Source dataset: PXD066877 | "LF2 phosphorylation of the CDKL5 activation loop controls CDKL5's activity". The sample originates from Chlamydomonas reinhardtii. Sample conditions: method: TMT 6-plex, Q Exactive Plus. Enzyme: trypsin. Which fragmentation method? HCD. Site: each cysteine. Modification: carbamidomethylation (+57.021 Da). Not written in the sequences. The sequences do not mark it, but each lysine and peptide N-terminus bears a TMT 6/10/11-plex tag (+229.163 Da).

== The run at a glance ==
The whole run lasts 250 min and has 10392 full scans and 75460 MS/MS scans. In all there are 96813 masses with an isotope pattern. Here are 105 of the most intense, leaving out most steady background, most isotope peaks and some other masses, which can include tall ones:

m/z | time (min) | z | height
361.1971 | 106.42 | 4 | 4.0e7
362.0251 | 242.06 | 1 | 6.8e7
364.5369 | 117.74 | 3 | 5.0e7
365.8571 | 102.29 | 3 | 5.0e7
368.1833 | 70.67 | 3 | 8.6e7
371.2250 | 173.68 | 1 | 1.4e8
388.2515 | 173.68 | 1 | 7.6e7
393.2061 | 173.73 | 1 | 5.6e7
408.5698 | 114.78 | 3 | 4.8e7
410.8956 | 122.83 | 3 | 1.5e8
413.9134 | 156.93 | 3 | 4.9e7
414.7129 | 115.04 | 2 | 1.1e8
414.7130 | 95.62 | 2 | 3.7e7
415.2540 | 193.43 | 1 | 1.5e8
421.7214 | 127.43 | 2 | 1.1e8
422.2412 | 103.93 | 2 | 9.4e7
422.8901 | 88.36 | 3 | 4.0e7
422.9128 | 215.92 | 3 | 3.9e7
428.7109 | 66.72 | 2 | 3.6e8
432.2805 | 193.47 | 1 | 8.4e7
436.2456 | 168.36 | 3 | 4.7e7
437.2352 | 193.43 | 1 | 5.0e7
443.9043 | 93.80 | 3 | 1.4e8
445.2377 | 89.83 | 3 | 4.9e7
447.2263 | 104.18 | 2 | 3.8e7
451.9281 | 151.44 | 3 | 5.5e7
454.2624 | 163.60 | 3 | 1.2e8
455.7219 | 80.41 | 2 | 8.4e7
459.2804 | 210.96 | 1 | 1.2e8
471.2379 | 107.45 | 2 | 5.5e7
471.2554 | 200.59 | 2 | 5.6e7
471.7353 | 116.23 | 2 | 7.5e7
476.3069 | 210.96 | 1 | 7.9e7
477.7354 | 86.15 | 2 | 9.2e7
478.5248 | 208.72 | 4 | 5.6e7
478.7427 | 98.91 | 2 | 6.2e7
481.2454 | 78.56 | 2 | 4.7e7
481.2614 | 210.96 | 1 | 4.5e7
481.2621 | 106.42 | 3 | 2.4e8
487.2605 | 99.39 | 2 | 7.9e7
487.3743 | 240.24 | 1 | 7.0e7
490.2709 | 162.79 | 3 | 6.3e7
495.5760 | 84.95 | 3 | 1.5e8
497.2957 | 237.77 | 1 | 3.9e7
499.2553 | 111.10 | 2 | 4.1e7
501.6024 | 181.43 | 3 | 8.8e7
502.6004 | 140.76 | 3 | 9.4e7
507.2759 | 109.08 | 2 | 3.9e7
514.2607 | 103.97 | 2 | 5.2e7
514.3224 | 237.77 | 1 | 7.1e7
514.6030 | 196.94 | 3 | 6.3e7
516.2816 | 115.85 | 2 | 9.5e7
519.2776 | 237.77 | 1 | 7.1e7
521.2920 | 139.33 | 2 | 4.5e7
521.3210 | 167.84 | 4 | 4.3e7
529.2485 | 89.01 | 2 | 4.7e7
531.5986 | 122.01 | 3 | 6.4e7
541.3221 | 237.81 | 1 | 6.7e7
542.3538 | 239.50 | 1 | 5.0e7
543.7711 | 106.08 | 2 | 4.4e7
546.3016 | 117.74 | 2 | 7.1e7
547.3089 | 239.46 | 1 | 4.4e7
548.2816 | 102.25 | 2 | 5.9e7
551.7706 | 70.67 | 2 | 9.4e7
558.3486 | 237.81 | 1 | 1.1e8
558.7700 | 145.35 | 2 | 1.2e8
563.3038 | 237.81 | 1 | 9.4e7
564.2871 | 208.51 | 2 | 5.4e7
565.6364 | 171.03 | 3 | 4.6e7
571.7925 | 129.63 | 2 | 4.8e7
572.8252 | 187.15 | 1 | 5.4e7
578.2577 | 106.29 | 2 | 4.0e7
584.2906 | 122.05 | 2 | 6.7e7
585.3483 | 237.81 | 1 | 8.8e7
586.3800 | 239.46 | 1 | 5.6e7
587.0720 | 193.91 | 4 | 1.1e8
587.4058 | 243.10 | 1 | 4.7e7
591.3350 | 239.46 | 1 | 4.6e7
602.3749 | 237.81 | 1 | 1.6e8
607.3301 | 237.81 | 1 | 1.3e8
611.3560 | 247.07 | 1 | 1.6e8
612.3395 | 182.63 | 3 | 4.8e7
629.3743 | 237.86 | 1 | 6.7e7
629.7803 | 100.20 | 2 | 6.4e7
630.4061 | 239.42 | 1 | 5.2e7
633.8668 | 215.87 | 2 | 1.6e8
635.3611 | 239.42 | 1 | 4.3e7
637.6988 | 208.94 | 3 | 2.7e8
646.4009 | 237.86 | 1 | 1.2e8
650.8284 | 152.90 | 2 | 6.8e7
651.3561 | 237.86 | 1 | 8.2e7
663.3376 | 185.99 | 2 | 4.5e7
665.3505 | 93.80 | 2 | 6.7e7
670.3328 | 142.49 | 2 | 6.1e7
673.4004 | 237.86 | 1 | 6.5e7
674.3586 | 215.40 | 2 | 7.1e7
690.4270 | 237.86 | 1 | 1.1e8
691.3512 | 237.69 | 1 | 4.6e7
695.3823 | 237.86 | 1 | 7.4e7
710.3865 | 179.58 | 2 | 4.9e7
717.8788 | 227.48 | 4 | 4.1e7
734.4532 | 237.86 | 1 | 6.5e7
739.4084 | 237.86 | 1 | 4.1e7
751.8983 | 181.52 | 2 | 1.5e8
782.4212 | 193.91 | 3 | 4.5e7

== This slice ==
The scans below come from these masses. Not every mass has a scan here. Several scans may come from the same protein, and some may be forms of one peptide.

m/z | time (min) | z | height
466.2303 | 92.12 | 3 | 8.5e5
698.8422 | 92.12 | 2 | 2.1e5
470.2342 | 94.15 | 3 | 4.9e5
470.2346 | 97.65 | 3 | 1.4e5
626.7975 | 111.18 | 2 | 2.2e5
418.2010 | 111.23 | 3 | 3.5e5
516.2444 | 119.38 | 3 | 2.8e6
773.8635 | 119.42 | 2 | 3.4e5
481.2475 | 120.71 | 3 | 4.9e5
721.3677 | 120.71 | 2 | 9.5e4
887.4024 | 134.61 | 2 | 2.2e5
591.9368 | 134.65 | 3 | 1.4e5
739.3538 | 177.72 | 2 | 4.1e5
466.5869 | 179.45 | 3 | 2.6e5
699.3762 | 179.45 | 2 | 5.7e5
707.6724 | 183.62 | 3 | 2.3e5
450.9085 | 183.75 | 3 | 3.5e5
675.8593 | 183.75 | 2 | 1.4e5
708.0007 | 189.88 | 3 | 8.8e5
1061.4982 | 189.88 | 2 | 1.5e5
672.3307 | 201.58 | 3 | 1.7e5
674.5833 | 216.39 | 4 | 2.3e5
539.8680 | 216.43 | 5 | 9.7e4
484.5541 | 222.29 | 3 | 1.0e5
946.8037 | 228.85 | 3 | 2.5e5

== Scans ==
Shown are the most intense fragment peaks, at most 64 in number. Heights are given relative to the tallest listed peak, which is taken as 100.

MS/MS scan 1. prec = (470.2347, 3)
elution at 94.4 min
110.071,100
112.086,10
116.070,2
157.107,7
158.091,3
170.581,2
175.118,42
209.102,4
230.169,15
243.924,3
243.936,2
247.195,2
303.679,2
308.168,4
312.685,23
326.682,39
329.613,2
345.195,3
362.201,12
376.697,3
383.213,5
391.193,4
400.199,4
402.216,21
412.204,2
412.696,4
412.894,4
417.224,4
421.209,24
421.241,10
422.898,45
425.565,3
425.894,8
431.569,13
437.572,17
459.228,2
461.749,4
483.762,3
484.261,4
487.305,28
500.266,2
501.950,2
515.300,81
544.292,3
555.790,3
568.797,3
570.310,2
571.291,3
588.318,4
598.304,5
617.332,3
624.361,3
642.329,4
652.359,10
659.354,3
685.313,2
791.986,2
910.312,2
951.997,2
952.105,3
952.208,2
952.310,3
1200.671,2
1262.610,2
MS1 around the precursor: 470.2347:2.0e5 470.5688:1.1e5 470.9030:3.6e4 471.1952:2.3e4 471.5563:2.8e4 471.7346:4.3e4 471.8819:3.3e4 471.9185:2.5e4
Candidates, best first:
#1 DGLHAST[Phospho]SRR (0.35)
#2 DGLHASTS[Phospho]RR (0.30)
#3 DGLHAS[Phospho]TSRR (0.30)
The peaks do not settle the modification site.
Source protein: Uncharacterized protein (CHLRE_03g181100v5, A0A2K3DXS8)
Fragment matches, taking the likeliest candidate: 110.071 is imm. H | 112.086 is imm. R-NH3 | 157.107 is y1-H2O | 158.091 is y1-NH3 | 175.118 is y1 | 209.102 is int HA | 230.169 is tag ion | 308.168 is int GLH | 326.682 is b4++ | 345.195 is b1 | 362.201 is b5++ | 402.216 is b2 | 437.572 is parent-H3PO4+++ | 483.762 is y9-H3PO4++ | 484.261 is y9-H3PO4++ iso1 | 487.305 is a3 | 515.300 is b3 | 568.797 is b9-H3PO4++ | 588.318 is y5-H3PO4 | 624.361 is a4 | 652.359 is b4 | 659.354 is y6-H3PO4

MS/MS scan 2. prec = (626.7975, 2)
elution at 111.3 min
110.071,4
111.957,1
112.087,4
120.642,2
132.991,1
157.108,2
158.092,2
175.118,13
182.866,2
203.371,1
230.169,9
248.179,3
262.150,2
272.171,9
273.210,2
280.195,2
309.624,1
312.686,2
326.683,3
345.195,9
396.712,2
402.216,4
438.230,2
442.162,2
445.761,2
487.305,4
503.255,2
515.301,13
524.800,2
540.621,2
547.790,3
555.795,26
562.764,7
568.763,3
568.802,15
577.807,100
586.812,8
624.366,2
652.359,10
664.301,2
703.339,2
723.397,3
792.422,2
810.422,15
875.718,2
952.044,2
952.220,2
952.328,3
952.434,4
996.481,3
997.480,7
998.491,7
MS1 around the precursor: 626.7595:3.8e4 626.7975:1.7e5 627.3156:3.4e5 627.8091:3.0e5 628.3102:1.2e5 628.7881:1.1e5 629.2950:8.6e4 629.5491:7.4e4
Candidates, best first:
#1 DGLHAS[Phospho]TSR (0.99)
Source protein: Uncharacterized protein (CHLRE_03g181100v5, A0A2K3DXS8)
Fragment matches: 110.071 is imm. H | 112.087 is imm. R-NH3 | 157.108 is y1-H2O | 158.092 is y1-NH3 | 175.118 is y1 | 230.169 is tag ion | 262.150 is y2 | 326.683 is b4++ | 345.195 is b1 | 396.712 is b6-H3PO4++ | 402.216 is b2 | 487.305 is a3 | 503.255 is y5-H3PO4 | 515.301 is b3 | 577.807 is parent-H3PO4++ | 624.366 is a4 | 652.359 is b4 | 723.397 is b5 | 792.422 is b6-H3PO4 | 810.422 is y8-H3PO4

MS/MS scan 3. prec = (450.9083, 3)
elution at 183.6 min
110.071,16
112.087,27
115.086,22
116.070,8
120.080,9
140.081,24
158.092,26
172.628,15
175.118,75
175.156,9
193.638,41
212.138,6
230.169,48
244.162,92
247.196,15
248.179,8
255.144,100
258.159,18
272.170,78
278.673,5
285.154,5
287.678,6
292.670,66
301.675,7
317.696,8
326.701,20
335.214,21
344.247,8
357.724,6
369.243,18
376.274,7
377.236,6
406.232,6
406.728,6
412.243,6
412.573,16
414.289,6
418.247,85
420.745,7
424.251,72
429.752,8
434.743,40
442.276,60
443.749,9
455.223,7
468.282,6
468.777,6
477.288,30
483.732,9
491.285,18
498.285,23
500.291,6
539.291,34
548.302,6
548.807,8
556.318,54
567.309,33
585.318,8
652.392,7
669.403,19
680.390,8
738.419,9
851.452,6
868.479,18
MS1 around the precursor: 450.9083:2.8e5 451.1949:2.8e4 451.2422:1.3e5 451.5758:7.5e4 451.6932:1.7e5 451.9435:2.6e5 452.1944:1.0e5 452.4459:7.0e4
Candidates, best first:
#1 RES[Phospho]LNGLPR (0.99)
Source protein: Uncharacterized protein (CHLRE_16g692100v5, A0A2K3CSI9)
Fragment matches: 112.087 is imm. R-NH3 | 158.092 is y1-NH3 | 175.118 is y1 | 193.638 is b1++ | 230.169 is tag ion | 255.144 is y2-NH3 | 258.159 is b2++ | 272.170 is y2 | 285.154 is int LNG | 292.670 is b3-H3PO4++ | 406.232 is b5-H3PO4++ | 418.247 is parent-H3PO4+++ | 434.743 is b6-H3PO4++ | 442.276 is y4 | 455.223 is b5++ | 483.732 is b6++ | 491.285 is b7-H3PO4++ | 498.285 is b2-NH3 | 539.291 is y5-NH3 | 556.318 is y5 | 669.403 is y6 | 738.419 is y7-H3PO4 | 868.479 is b6-H3PO4

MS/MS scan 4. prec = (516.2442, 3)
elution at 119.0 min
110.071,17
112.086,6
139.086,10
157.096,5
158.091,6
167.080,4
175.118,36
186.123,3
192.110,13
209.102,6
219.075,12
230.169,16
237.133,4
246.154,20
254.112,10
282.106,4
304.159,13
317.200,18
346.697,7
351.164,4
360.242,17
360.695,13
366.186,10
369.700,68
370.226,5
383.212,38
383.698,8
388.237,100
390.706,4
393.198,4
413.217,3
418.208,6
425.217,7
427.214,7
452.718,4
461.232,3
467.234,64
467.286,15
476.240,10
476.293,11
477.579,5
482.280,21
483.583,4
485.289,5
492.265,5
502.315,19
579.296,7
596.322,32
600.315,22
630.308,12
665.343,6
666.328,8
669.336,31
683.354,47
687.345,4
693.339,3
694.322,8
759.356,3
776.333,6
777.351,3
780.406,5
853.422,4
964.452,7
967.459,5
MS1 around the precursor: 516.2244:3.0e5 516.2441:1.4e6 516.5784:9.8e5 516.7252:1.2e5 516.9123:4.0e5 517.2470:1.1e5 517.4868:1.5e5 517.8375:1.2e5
Candidates, best first:
#1 SAPDS[Phospho]PSNVHAR (0.99)
Source protein: Uncharacterized protein (CHLRE_03g181100v5, A0A2K3DXS8)
Fragment matches: 110.071 is imm. H | 112.086 is imm. R-NH3 | 158.091 is y1-NH3 | 175.118 is y1 | 192.110 is y3++ | 209.102 is int HA | 230.169 is tag ion | 237.133 is int VH | 246.154 is y2 | 317.200 is b1 | 360.242 is a2 | 366.186 is y3-NH3 | 370.226 is b2-H2O | 383.212 is y3 | 388.237 is b2 | 390.706 is y7++ | 425.217 is y8-H3PO4++ | 482.280 is y4 | 483.583 is parent-H3PO4+++ | 485.289 is b3 | 579.296 is y5-NH3 | 596.322 is y5 | 600.315 is b4 | 665.343 is y6-H2O | 666.328 is y6-NH3 | 669.336 is b5-H3PO4 | 683.354 is y6 | 780.406 is y7 | 853.422 is b7-H3PO4 | 964.452 is y9-H3PO4 | 967.459 is b8-H3PO4

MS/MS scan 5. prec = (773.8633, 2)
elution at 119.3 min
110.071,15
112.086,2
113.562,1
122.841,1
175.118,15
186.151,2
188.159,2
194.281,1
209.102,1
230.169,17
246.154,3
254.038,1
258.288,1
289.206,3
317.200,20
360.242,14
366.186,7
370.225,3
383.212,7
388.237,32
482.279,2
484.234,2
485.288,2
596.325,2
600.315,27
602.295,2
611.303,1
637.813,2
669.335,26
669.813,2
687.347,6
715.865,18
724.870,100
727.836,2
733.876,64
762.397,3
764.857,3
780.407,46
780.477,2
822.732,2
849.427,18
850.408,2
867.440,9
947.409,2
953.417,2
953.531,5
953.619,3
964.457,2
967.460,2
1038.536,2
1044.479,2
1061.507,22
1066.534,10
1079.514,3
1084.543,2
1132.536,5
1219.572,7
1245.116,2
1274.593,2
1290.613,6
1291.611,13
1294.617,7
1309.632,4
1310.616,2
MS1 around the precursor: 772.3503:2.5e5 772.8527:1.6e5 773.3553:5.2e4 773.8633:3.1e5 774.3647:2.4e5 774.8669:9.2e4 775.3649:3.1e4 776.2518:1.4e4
Same neutral mass as scan 4, at another charge and at about the same time. The peaks in common include scan 4's b3, b4, y1, y2, y3, y4, y5 and y7.
Candidates, best first:
#1 SAPDS[Phospho]PSNVHAR (0.85)
#2 SAPDSPS[Phospho]NVHAR (0.10)
The peaks do not settle the modification site.
Source protein: Uncharacterized protein (CHLRE_03g181100v5, A0A2K3DXS8)
Fragment matches, taking the likeliest candidate: 110.071 is imm. H | 112.086 is imm. R-NH3 | 175.118 is y1 | 209.102 is int HA | 230.169 is tag ion | 246.154 is y2 | 289.206 is a1 | 317.200 is b1 | 360.242 is a2 | 366.186 is y3-NH3 | 370.225 is b2-H2O | 383.212 is y3 | 388.237 is b2 | 482.279 is y4 | 485.288 is b3 | 596.325 is y5 | 600.315 is b4 | 602.295 is b10-H3PO4++ | 637.813 is b11-H3PO4++ | 669.335 is b5-H3PO4 | 724.870 is parent-H3PO4++ | 762.397 is y7-H2O | 764.857 is parent-H2O++ | 780.407 is y7 | 849.427 is y8-H3PO4 | 947.409 is y8 | 964.457 is y9-H3PO4 | 967.460 is b8-H3PO4 | 1061.507 is y10-H3PO4 | 1066.534 is b9-H3PO4 | 1132.536 is y11-H3PO4

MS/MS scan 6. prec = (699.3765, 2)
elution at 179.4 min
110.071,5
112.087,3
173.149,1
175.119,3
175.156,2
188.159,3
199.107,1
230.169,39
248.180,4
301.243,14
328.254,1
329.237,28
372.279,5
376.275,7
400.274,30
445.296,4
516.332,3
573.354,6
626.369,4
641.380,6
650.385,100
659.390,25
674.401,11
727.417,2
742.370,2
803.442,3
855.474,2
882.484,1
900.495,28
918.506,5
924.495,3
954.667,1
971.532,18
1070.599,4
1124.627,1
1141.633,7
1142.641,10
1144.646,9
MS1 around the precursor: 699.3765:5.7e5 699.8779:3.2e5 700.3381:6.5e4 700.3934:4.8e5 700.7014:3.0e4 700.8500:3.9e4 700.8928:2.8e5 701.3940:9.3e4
Candidates, best first:
#1 VAPETGAS[Phospho]K (0.99)
Source protein: PGG domain-containing protein (CHLRE_12g543500v5, A8IY23)
Fragment matches: 230.169 is tag ion | 301.243 is a1 | 329.237 is b1 | 372.279 is a2 | 376.275 is y1 | 400.274 is b2 | 445.296 is y2-H3PO4 | 516.332 is y3-H3PO4 | 573.354 is y4-H3PO4 | 626.369 is b4 | 650.385 is parent-H3PO4++ | 674.401 is y5-H3PO4 | 727.417 is b5 | 803.442 is y6-H3PO4 | 855.474 is b7 | 900.495 is y7-H3PO4 | 924.495 is b8-H3PO4 | 971.532 is y8-H3PO4

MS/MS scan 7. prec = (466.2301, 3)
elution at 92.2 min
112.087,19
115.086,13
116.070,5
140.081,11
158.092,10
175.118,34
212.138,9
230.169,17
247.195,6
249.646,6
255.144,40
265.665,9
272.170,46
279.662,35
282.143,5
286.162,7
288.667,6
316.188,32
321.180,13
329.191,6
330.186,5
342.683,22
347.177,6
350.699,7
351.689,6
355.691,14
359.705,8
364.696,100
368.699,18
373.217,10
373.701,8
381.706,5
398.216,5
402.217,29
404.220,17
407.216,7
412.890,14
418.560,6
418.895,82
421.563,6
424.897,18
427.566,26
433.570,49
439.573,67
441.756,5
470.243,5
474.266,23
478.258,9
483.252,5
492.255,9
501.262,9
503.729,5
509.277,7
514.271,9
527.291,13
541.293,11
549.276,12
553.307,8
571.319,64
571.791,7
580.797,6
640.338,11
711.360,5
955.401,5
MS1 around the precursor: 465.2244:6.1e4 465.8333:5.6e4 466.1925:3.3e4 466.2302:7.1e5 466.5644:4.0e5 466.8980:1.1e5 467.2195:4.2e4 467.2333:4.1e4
Candidates, best first:
#1 GDRTS[Phospho]PTTPR (0.90)
#2 GDRT[Phospho]SPTTPR (0.10)
The peaks do not settle the modification site.
Source protein: Uncharacterized protein (CHLRE_03g181100v5, A0A2K3DXS8)
Fragment matches, taking the likeliest candidate: 112.087 is imm. R-NH3 | 158.092 is y1-NH3 | 175.118 is y1 | 230.169 is tag ion | 255.144 is y2-NH3 | 272.170 is y2 | 279.662 is b3++ | 286.162 is y5++ | 321.180 is b4-H2O++ | 330.186 is b4++ | 364.696 is b5-H3PO4++ | 373.217 is y3 | 402.217 is b2 | 433.570 is parent-H3PO4+++ | 474.266 is y4 | 503.729 is b7-H2O++ | 514.271 is b8-H3PO4++ | 541.293 is b3-NH3 | 553.307 is y5-H2O | 571.319 is y5 | 640.338 is y6-H3PO4

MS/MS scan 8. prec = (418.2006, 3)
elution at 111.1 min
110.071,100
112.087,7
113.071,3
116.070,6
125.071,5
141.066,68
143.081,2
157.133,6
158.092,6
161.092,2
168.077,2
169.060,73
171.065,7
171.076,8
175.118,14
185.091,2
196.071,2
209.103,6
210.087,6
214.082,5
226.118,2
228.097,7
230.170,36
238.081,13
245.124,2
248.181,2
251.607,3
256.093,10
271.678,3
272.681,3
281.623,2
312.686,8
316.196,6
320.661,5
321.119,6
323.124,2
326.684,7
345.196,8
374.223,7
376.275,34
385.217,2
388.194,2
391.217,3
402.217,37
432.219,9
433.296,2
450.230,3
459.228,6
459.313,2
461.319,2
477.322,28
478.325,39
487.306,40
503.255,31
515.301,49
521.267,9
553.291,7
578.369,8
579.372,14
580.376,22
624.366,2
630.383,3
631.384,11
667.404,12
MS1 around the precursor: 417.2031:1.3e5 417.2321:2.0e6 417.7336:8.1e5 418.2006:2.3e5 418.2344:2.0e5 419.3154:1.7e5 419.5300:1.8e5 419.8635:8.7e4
Same neutral mass as scan 2, at another charge and at about the same time. The peaks in common include that scan's b1, b2, b3, b4++ and y1.
Candidates, best first:
#1 DGLHAS[Phospho]TSR (0.85)
#2 DGLHAST[Phospho]SR (0.10)
The peaks do not settle the modification site.
Source protein: Uncharacterized protein (CHLRE_03g181100v5, A0A2K3DXS8)
Fragment matches, taking the likeliest candidate: 110.071 is imm. H | 112.087 is imm. R-NH3 | 158.092 is y1-NH3 | 175.118 is y1 | 230.170 is tag ion | 245.124 is y2-NH3 | 320.661 is y6-H3PO4++ | 326.684 is b4++ | 345.196 is b1 | 374.223 is a2 | 402.217 is b2 | 432.219 is y4-H3PO4 | 487.306 is a3 | 503.255 is y5-H3PO4 | 515.301 is b3

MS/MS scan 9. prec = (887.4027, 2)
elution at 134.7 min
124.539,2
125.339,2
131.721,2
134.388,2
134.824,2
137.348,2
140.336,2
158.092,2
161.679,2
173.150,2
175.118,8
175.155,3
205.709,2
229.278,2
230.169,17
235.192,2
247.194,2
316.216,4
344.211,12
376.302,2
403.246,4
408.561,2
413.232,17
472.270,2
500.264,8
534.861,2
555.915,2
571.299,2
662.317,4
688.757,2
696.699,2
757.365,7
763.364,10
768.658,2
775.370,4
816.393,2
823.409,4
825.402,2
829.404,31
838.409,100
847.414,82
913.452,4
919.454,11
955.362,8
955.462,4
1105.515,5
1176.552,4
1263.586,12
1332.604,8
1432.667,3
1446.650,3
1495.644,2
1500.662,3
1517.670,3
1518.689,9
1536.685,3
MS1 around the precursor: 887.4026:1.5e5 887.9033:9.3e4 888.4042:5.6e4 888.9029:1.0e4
Candidates, best first:
#1 NS[Phospho]SAGEGVTGGGGATSR (0.98)
Source protein: Uncharacterized protein (CHLRE_03g181100v5, A0A2K3DXS8)
Fragment matches: 158.092 is y1-NH3 | 175.118 is y1 | 230.169 is tag ion | 316.216 is a1 | 344.211 is b1 | 413.232 is b2-H3PO4 | 500.264 is b3-H3PO4 | 571.299 is b4-H3PO4 | 662.317 is y8 | 757.365 is b6-H3PO4 | 763.364 is y9 | 838.409 is parent-H3PO4++ | 913.452 is b8-H3PO4 | 919.454 is y11 | 1105.515 is y13 | 1176.552 is y14 | 1263.586 is y15 | 1332.604 is y16-H3PO4

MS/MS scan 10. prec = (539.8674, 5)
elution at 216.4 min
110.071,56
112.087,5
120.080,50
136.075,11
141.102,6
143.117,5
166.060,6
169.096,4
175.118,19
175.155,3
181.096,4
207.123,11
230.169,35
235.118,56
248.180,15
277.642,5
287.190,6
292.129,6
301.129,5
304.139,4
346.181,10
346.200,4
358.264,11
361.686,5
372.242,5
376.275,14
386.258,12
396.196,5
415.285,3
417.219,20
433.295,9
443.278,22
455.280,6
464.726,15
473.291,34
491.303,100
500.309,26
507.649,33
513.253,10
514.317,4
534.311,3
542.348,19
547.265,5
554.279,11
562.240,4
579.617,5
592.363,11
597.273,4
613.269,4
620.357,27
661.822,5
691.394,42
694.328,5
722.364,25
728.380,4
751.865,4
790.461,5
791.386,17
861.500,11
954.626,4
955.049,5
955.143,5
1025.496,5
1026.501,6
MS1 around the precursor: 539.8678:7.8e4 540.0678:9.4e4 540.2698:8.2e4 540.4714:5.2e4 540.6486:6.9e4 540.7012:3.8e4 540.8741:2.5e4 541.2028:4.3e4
Candidates, best first:
#1 GVSFAVAPHYQSVPHS[Phospho]PAHAGGGR (0.99)
Source protein: Uncharacterized protein (CHLRE_03g181100v5, A0A2K3DXS8)
Fragment matches: 110.071 is imm. H | 112.087 is imm. R-NH3 | 120.080 is imm. F | 136.075 is imm. Y | 141.102 is int AP-CO | 169.096 is int AP | 175.118 is y1 | 207.123 is int PH-CO | 230.169 is tag ion | 235.118 is int PH | 277.642 is y6++ | 287.190 is b1 | 292.129 is int YQ | 301.129 is int HY | 346.181 is y4 | 358.264 is a2 | 361.686 is y8++ | 386.258 is b2 | 396.196 is y9-H3PO4++ | 417.219 is y5 | 455.280 is b3-H2O | 464.726 is y10-H3PO4++ | 473.291 is b3 | 513.253 is y11-H3PO4++ | 554.279 is y6 | 562.240 is y11++ | 592.363 is a4 | 613.269 is int PHYQS | 620.357 is b4 | 691.394 is b5 | 722.364 is y8 | 728.380 is b12-H2O++ | 751.865 is y15-H3PO4++ | 790.461 is b6 | 791.386 is y9-H3PO4 | 861.500 is b7 | 1025.496 is y11-H3PO4 | 1026.501 is y11-H3PO4 iso1

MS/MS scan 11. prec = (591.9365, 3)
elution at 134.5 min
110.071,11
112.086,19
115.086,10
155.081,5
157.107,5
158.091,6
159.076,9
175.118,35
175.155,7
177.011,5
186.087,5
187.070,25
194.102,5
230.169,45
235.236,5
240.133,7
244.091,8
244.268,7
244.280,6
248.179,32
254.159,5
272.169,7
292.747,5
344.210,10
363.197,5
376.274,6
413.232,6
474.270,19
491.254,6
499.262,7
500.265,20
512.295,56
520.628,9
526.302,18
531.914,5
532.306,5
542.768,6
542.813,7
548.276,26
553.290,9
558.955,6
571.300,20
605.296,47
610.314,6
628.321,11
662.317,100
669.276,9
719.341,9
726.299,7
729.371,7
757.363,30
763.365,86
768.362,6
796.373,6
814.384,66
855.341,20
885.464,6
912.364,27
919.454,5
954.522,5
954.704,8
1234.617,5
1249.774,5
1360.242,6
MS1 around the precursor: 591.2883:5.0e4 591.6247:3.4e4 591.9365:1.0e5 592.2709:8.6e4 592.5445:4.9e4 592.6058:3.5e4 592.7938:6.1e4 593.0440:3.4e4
Same neutral mass as scan 9, at another charge and at about the same time. Shared peaks include scan 9's b1, y1, y8, y9 and y11.
Candidates, best first:
#1 NS[Phospho]SAGEGVTGGGGATSR (0.75)
#2 NSS[Phospho]AGEGVTGGGGATSR (0.20)
The peaks do not settle the modification site.
Source protein: Uncharacterized protein (CHLRE_03g181100v5, A0A2K3DXS8)
Fragment matches, taking the likeliest candidate: 112.086 is imm. R-NH3 | 157.107 is y1-H2O | 158.091 is y1-NH3 | 159.076 is int SA | 175.118 is y1 | 186.087 is int GGA | 187.070 is int GE | 230.169 is tag ion | 244.091 is int GEG | 344.210 is b1 | 363.197 is y3 | 413.232 is b2-H3PO4 | 491.254 is y5 | 500.265 is b3-H3PO4 | 548.276 is y6 | 571.300 is b4-H3PO4 | 605.296 is y7 | 628.321 is b5-H3PO4 | 662.317 is y8 | 669.276 is b4 | 726.299 is b5 | 757.363 is b6-H3PO4 | 763.365 is y9 | 814.384 is b7-H3PO4 | 855.341 is b6 | 912.364 is b7 | 919.454 is y11

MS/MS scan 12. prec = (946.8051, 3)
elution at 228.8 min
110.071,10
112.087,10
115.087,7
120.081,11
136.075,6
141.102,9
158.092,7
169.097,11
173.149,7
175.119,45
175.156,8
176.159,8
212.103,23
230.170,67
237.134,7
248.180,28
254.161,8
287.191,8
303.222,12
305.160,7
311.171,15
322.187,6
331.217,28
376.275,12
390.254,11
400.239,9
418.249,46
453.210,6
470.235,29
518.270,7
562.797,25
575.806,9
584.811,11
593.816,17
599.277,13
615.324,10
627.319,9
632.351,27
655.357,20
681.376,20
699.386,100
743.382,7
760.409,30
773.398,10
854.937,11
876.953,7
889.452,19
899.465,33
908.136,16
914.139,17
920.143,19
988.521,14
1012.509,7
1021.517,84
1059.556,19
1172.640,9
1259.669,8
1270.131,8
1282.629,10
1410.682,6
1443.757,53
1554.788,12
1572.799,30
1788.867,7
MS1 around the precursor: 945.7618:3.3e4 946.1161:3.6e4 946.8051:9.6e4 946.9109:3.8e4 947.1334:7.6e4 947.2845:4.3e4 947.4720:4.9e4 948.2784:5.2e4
Candidates, best first:
#1 TSPTT[Phospho]PRTDEPSSLAVEQPNVFR (0.95)
Source protein: Uncharacterized protein (CHLRE_03g181100v5, A0A2K3DXS8)
Fragment matches: 112.087 is imm. R-NH3 | 120.081 is imm. F | 158.092 is y1-NH3 | 175.119 is y1 | 212.103 is int PN | 230.170 is tag ion | 254.161 is int PR | 303.222 is a1 | 305.160 is y2-NH3 | 311.171 is int PNV | 322.187 is y2 | 331.217 is b1 | 390.254 is a2 | 400.239 is b2-H2O | 418.249 is b2 | 470.235 is int PRTD | 518.270 is y4-NH3 | 584.811 is b9-H3PO4++ | 599.277 is int PRTDE | 615.324 is y5-NH3 | 632.351 is y5 | 699.386 is b5-H3PO4 | 743.382 is y6-NH3 | 760.409 is y6 | 876.953 is b15-H3PO4++ | 889.452 is y7 | 914.139 is parent-H3PO4+++ | 988.521 is y8 | 1012.509 is y18-H2O++ | 1021.517 is y18++ | 1059.556 is y9 | 1172.640 is y10 | 1259.669 is y11 | 1443.757 is y13 | 1554.788 is y14-H2O | 1572.799 is y14 | 1788.867 is y16

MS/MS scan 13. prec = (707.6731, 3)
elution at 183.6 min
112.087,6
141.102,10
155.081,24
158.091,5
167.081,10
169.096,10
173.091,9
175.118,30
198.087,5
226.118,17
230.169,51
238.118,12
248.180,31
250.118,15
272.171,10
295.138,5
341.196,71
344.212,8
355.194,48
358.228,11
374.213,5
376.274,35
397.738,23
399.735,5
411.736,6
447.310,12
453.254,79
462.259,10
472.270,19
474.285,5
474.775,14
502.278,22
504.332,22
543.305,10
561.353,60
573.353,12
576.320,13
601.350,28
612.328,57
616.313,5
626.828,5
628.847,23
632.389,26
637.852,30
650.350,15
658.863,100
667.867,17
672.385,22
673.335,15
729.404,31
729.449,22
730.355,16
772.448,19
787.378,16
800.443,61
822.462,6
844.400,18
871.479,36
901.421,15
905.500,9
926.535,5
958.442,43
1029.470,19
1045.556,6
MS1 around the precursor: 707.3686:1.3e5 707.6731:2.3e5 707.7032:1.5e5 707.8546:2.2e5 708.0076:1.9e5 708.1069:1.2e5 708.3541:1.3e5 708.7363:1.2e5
Candidates, best first:
#1 NGAAS[Phospho]PLTAAGGGGGGGGGAAGAR (0.99)
Source protein: Uncharacterized protein (CHLRE_03g181100v5, A0A2K3DXS8)
Fragment matches: 112.087 is imm. R-NH3 | 158.091 is y1-NH3 | 175.118 is y1 | 230.169 is tag ion | 344.212 is b1 | 374.213 is y4 | 472.270 is b3 | 543.305 is b4 | 612.328 is b5-H3PO4 | 616.313 is y8 | 673.335 is y9 | 730.355 is y10 | 787.378 is y11 | 822.462 is b7-H3PO4 | 844.400 is y12 | 901.421 is y13 | 958.442 is y14 | 1029.470 is y15

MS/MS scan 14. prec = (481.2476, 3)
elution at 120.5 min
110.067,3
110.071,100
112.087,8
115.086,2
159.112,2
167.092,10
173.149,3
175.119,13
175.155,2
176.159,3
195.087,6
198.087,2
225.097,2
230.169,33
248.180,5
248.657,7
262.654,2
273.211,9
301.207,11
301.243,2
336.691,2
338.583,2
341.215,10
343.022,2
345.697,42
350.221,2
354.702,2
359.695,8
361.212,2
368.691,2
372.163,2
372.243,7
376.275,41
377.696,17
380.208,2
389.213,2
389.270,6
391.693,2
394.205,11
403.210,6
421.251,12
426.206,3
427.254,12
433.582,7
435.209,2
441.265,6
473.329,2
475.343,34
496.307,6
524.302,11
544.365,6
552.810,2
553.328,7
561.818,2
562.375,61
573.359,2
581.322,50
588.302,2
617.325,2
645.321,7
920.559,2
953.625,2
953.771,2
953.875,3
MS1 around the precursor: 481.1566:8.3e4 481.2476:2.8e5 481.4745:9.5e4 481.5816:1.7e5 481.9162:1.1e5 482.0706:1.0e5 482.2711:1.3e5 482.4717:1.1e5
Candidates, best first:
#1 AAS[Phospho]M[Oxidation]GHSVK (0.99)
Source protein: Uncharacterized protein (CHLRE_16g692100v5, A0A2K3CSI9)
Fragment matches: 110.071 is imm. H | 167.092 is int GH-CO | 195.087 is int GH | 225.097 is int HS | 230.169 is tag ion | 273.211 is a1 | 301.207 is b1 | 341.215 is y4-H2O++ | 350.221 is y4++ | 372.243 is b2 | 376.275 is y1 | 391.693 is b6-H3PO4++ | 435.209 is b7-H3PO4++ | 441.265 is b3-H3PO4 | 475.343 is y2 | 544.365 is y3-H2O | 562.375 is y3 | 588.302 is b4-H3PO4 | 645.321 is b5-H3PO4

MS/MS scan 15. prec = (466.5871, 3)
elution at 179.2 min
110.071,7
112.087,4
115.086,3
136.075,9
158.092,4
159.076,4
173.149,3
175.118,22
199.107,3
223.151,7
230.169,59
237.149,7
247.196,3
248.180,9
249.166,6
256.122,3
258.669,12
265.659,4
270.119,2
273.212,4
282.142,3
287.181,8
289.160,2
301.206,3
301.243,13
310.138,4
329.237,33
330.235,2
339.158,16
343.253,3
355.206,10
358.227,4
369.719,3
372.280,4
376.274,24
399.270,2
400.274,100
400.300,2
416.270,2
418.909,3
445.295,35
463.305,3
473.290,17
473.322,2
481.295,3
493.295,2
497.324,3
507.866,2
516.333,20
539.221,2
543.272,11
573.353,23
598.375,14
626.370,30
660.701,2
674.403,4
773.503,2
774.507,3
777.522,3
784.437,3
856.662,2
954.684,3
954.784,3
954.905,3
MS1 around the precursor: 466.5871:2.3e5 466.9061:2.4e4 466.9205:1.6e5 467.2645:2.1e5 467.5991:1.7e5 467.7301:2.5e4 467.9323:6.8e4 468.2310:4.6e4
Same neutral mass as scan 6, at another charge and at about the same time. The peaks in common include scan 6's b1, b2, b4 and y1.
Candidates, best first:
#1 VAPETGAS[Phospho]K (0.99)
Source protein: PGG domain-containing protein (CHLRE_12g543500v5, A8IY23)
Fragment matches: 159.076 is int TG | 223.151 is y2-H3PO4++ | 230.169 is tag ion | 258.669 is y3-H3PO4++ | 287.181 is y4-H3PO4++ | 301.243 is a1 | 329.237 is b1 | 372.280 is a2 | 376.274 is y1 | 400.274 is b2 | 445.295 is y2-H3PO4 | 497.324 is b3 | 516.333 is y3-H3PO4 | 543.272 is y2 | 573.353 is y4-H3PO4 | 598.375 is a4 | 626.370 is b4 | 674.403 is y5-H3PO4 | 784.437 is b6

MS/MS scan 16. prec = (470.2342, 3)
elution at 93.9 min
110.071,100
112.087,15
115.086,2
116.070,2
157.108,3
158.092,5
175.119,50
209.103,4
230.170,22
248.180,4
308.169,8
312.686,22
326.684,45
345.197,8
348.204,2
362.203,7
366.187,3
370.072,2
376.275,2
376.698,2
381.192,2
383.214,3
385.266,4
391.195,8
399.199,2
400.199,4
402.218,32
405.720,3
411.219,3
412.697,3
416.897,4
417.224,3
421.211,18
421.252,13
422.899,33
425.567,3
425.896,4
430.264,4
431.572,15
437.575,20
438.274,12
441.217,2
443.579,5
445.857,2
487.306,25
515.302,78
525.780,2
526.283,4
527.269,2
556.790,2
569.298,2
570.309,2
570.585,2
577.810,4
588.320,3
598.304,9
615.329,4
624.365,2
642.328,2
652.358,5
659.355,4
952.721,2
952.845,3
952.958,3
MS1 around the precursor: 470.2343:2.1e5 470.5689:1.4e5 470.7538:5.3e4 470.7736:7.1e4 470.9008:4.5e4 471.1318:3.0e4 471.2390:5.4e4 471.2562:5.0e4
Candidates, best first:
#1 DGLHAST[Phospho]SRR (0.45)
#2 DGLHASTS[Phospho]RR (0.40)
#3 DGLHAS[Phospho]TSRR (0.15)
The peaks do not settle the modification site.
Source protein: Uncharacterized protein (CHLRE_03g181100v5, A0A2K3DXS8)
Fragment matches, taking the likeliest candidate: 110.071 is imm. H | 112.087 is imm. R-NH3 | 157.108 is y1-H2O | 158.092 is y1-NH3 | 175.119 is y1 | 209.103 is int HA | 230.170 is tag ion | 308.169 is int GLH | 326.684 is b4++ | 345.197 is b1 | 362.203 is b5++ | 402.218 is b2 | 405.720 is b6++ | 437.575 is parent-H3PO4+++ | 487.306 is a3 | 515.302 is b3 | 588.320 is y5-H3PO4 | 624.365 is a4 | 652.358 is b4 | 659.355 is y6-H3PO4

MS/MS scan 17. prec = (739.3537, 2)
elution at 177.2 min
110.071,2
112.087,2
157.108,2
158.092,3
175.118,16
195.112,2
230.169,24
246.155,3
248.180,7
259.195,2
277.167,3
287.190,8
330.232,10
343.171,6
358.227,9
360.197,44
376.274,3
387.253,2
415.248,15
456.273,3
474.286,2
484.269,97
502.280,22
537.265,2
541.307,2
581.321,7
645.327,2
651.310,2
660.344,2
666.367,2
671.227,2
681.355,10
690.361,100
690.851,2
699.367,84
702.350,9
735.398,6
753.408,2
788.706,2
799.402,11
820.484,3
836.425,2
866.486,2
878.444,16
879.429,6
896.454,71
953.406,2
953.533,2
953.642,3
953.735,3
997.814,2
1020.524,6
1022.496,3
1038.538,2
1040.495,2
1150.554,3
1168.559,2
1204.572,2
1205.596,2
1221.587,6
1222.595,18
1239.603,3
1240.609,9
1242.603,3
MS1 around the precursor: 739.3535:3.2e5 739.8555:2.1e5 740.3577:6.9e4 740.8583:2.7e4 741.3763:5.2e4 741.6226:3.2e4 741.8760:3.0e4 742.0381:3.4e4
Candidates, best first:
#1 GAGS[Phospho]PPGLGDNAR (0.99)
Source protein: Uncharacterized protein (CHLRE_03g181100v5, A0A2K3DXS8)
Fragment matches: 112.087 is imm. R-NH3 | 157.108 is y1-H2O | 158.092 is y1-NH3 | 175.118 is y1 | 195.112 is int PP | 230.169 is tag ion | 246.155 is y2 | 259.195 is a1 | 287.190 is b1 | 330.232 is a2 | 343.171 is y3-NH3 | 358.227 is b2 | 360.197 is y3 | 387.253 is a3 | 415.248 is b3 | 484.269 is b4-H3PO4 | 537.265 is int PPGLGD | 581.321 is b5-H3PO4 | 645.327 is y6 | 690.361 is parent-H3PO4++ | 702.350 is y7 | 735.398 is b7-H3PO4 | 799.402 is y8 | 878.444 is y9-H2O | 879.429 is y9-NH3 | 896.454 is y9 | 1020.524 is b10-H3PO4 | 1022.496 is y11-H3PO4 | 1205.596 is b12-H3PO4

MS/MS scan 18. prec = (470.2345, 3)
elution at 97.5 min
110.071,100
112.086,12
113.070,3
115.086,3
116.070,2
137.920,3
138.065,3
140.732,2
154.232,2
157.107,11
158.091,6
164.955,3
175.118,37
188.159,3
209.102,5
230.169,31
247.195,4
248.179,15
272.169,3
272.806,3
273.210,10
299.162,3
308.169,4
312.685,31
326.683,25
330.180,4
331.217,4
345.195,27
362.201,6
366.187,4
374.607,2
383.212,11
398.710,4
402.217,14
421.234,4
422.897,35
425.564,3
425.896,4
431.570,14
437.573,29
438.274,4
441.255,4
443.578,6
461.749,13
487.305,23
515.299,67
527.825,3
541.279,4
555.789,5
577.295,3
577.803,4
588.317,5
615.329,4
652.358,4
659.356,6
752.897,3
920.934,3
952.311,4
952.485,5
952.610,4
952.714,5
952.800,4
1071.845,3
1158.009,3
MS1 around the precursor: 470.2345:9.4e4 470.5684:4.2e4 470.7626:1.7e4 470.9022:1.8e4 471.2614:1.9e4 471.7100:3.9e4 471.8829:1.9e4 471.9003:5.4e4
Candidates, best first:
#1 DGLHAS[Phospho]TSRR (0.40)
#2 DGLHAST[Phospho]SRR (0.30)
#3 DGLHASTS[Phospho]RR (0.25)
The peaks do not settle the modification site.
Source protein: Uncharacterized protein (CHLRE_03g181100v5, A0A2K3DXS8)
Fragment matches, taking the likeliest candidate: 110.071 is imm. H | 112.086 is imm. R-NH3 | 157.107 is y1-H2O | 158.091 is y1-NH3 | 175.118 is y1 | 209.102 is int HA | 230.169 is tag ion | 308.169 is int GLH | 326.683 is b4++ | 330.180 is y6-H3PO4++ | 331.217 is y2 | 345.195 is b1 | 362.201 is b5++ | 398.710 is y7-H3PO4++ | 402.217 is b2 | 437.573 is parent-H3PO4+++ | 487.305 is a3 | 515.299 is b3 | 588.317 is y5-H3PO4 | 652.358 is b4 | 659.356 is y6-H3PO4

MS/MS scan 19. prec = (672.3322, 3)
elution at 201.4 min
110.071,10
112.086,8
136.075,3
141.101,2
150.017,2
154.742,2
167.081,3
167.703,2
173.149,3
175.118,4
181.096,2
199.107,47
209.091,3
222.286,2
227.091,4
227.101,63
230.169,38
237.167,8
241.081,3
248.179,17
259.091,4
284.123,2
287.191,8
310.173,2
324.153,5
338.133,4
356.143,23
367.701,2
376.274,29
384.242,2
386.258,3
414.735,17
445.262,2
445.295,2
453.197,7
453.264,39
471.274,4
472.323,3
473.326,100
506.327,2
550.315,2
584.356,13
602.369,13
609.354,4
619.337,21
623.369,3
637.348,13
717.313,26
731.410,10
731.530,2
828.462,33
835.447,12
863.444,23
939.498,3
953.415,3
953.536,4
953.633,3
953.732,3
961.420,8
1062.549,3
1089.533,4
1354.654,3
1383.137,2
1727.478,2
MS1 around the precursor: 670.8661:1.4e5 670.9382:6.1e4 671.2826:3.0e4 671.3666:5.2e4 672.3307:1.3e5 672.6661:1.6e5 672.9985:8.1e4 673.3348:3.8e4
Candidates, best first:
#1 GPSPS[Phospho]PEPEPEEPK (0.55)
#2 GPS[Phospho]PSPEPEPEEPK (0.40)
The peaks do not settle the modification site.
Source protein: Ubiquitin fusion degradation protein (CHLRE_14g613350v5, A0A2K3CXE6)
Fragment matches, taking the likeliest candidate: 199.107 is int PE-CO | 209.091 is int PE-H2O | 227.101 is int PE | 230.169 is tag ion | 237.167 is y2++ | 241.081 is int EE-H2O | 259.091 is int EE | 287.191 is b1 | 324.153 is int PEP | 338.133 is int EPE-H2O | 356.143 is int EPE | 376.274 is y1 | 384.242 is b2 | 414.735 is y5++ | 453.197 is int PEPE | 453.264 is b3-H2O | 471.274 is b3 | 473.326 is y2 | 550.315 is b4-H2O | 584.356 is y3-H2O | 602.369 is y3 | 637.348 is b5-H3PO4 | 717.313 is b5-H2O | 731.410 is y4 | 828.462 is y5 | 863.444 is b7-H3PO4 | 939.498 is y6-H2O | 961.420 is b7 | 1089.533 is b9-H3PO4

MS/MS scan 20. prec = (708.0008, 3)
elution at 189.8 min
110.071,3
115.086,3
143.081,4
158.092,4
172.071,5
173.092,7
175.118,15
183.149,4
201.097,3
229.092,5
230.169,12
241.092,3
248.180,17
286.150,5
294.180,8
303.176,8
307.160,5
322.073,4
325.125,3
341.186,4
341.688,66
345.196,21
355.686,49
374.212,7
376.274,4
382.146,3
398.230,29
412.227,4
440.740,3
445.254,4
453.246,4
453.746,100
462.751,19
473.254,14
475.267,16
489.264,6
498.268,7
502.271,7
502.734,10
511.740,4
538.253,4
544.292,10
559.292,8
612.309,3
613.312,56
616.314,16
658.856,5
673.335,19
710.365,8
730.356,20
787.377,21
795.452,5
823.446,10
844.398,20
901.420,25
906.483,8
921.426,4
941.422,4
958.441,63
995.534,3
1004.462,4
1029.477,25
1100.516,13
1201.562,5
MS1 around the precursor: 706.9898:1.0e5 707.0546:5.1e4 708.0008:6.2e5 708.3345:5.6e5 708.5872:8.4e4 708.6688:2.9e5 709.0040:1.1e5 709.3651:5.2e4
Relative to scan 13, the neutral mass is about 0.98 Da heavier. Recurring here: scan 13's y8, y9, y10, y11, y12, y13, y14 and y15. Shifted by that mass: scan 13's b1 to 345.196, b3 to 473.254, b4 to 544.292.
Candidates, best first:
#1 N[Deamidated]GAAS[Phospho]PLTAAGGGGGGGGGAAGAR (0.90)
Source protein: Uncharacterized protein (CHLRE_03g181100v5, A0A2K3DXS8)
Fragment matches: 115.086 is int AA-CO | 143.081 is int AA | 158.092 is y1-NH3 | 172.071 is int GGG | 173.092 is int TA | 175.118 is y1 | 229.092 is int GGGG | 230.169 is tag ion | 286.150 is y3-NH3 | 303.176 is y3 | 345.196 is b1 | 374.212 is y4 | 445.254 is y5 | 473.254 is b3 | 502.271 is y6 | 544.292 is b4 | 559.292 is y7 | 613.312 is b5-H3PO4 | 616.314 is y8 | 673.335 is y9 | 710.365 is b6-H3PO4 | 730.356 is y10 | 787.377 is y11 | 823.446 is b7-H3PO4 | 844.398 is y12 | 901.420 is y13 | 921.426 is b7 | 941.422 is y14-NH3 | 958.441 is y14 | 995.534 is b9-H3PO4 | 1004.462 is b8-H2O | 1029.477 is y15 | 1100.516 is y16 | 1201.562 is y17

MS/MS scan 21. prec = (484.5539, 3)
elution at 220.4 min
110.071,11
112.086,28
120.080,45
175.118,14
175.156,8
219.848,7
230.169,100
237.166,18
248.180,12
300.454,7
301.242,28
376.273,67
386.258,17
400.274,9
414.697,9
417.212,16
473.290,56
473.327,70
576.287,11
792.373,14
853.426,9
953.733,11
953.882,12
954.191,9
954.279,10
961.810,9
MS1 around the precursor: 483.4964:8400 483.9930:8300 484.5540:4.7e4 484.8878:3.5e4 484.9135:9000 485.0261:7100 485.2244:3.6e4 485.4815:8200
Candidates, best first: unassigned

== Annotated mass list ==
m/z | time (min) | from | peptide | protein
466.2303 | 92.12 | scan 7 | GDRTS[Phospho]PTTPR (site uncertain) | Uncharacterized protein (A0A2K3DXS8)
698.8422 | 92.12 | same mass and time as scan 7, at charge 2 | GDRTS[Phospho]PTTPR (site uncertain) | Uncharacterized protein (A0A2K3DXS8)
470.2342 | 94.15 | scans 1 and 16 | DGLHAST[Phospho]SRR (site uncertain) | Uncharacterized protein (A0A2K3DXS8)
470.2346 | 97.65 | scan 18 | DGLHAS[Phospho]TSRR (site uncertain) | Uncharacterized protein (A0A2K3DXS8)
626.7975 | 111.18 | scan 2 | DGLHAS[Phospho]TSR | Uncharacterized protein (A0A2K3DXS8)
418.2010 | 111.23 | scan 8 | DGLHAS[Phospho]TSR (site uncertain) | Uncharacterized protein (A0A2K3DXS8)
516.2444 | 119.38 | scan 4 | SAPDS[Phospho]PSNVHAR | Uncharacterized protein (A0A2K3DXS8)
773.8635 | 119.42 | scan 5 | SAPDS[Phospho]PSNVHAR (site uncertain) | Uncharacterized protein (A0A2K3DXS8)
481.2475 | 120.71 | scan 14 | AAS[Phospho]M[Oxidation]GHSVK | Uncharacterized protein (A0A2K3CSI9)
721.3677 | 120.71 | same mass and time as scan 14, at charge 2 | AAS[Phospho]M[Oxidation]GHSVK | Uncharacterized protein (A0A2K3CSI9)
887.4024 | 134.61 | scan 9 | NS[Phospho]SAGEGVTGGGGATSR | Uncharacterized protein (A0A2K3DXS8)
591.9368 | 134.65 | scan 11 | NS[Phospho]SAGEGVTGGGGATSR (site uncertain) | Uncharacterized protein (A0A2K3DXS8)
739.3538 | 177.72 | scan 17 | GAGS[Phospho]PPGLGDNAR | Uncharacterized protein (A0A2K3DXS8)
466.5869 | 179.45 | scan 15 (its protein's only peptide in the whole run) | VAPETGAS[Phospho]K | PGG domain-containing protein (A8IY23) (rests on one peptide)
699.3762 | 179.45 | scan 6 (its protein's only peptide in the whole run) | VAPETGAS[Phospho]K | PGG domain-containing protein (A8IY23) (rests on one peptide)
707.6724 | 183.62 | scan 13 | NGAAS[Phospho]PLTAAGGGGGGGGGAAGAR | Uncharacterized protein (A0A2K3DXS8)
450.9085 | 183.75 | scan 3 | RES[Phospho]LNGLPR | Uncharacterized protein (A0A2K3CSI9)
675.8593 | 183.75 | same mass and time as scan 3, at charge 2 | RES[Phospho]LNGLPR | Uncharacterized protein (A0A2K3CSI9)
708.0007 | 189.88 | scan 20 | N[Deamidated]GAAS[Phospho]PLTAAGGGGGGGGGAAGAR | Uncharacterized protein (A0A2K3DXS8)
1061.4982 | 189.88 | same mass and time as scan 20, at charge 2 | N[Deamidated]GAAS[Phospho]PLTAAGGGGGGGGGAAGAR | Uncharacterized protein (A0A2K3DXS8)
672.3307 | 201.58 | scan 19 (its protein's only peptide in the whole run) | GPSPS[Phospho]PEPEPEEPK (site uncertain) | Ubiquitin fusion degradation protein (A0A2K3CXE6) (rests on one peptide)
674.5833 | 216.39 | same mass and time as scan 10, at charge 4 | GVSFAVAPHYQSVPHS[Phospho]PAHAGGGR | Uncharacterized protein (A0A2K3DXS8)
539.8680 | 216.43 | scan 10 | GVSFAVAPHYQSVPHS[Phospho]PAHAGGGR | Uncharacterized protein (A0A2K3DXS8)
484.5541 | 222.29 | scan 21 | unknown | -
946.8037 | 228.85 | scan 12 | TSPTT[Phospho]PRTDEPSSLAVEQPNVFR | Uncharacterized protein (A0A2K3DXS8)

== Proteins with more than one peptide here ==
- Scans 1, 2, 4, 5, 7, 8, 9, 10, 11, 12, 13, 16, 17, 18 and 20: 9 peptides of Uncharacterized protein (CHLRE_03g181100v5, A0A2K3DXS8). These scans cover residues 5-30, 428-437, 451-467 and 530-602 of its 896 residues.
- Scans 3 and 14: 2 peptides of Uncharacterized protein (CHLRE_16g692100v5, A0A2K3CSI9). These scans cover residues 591-608 of its 871 residues.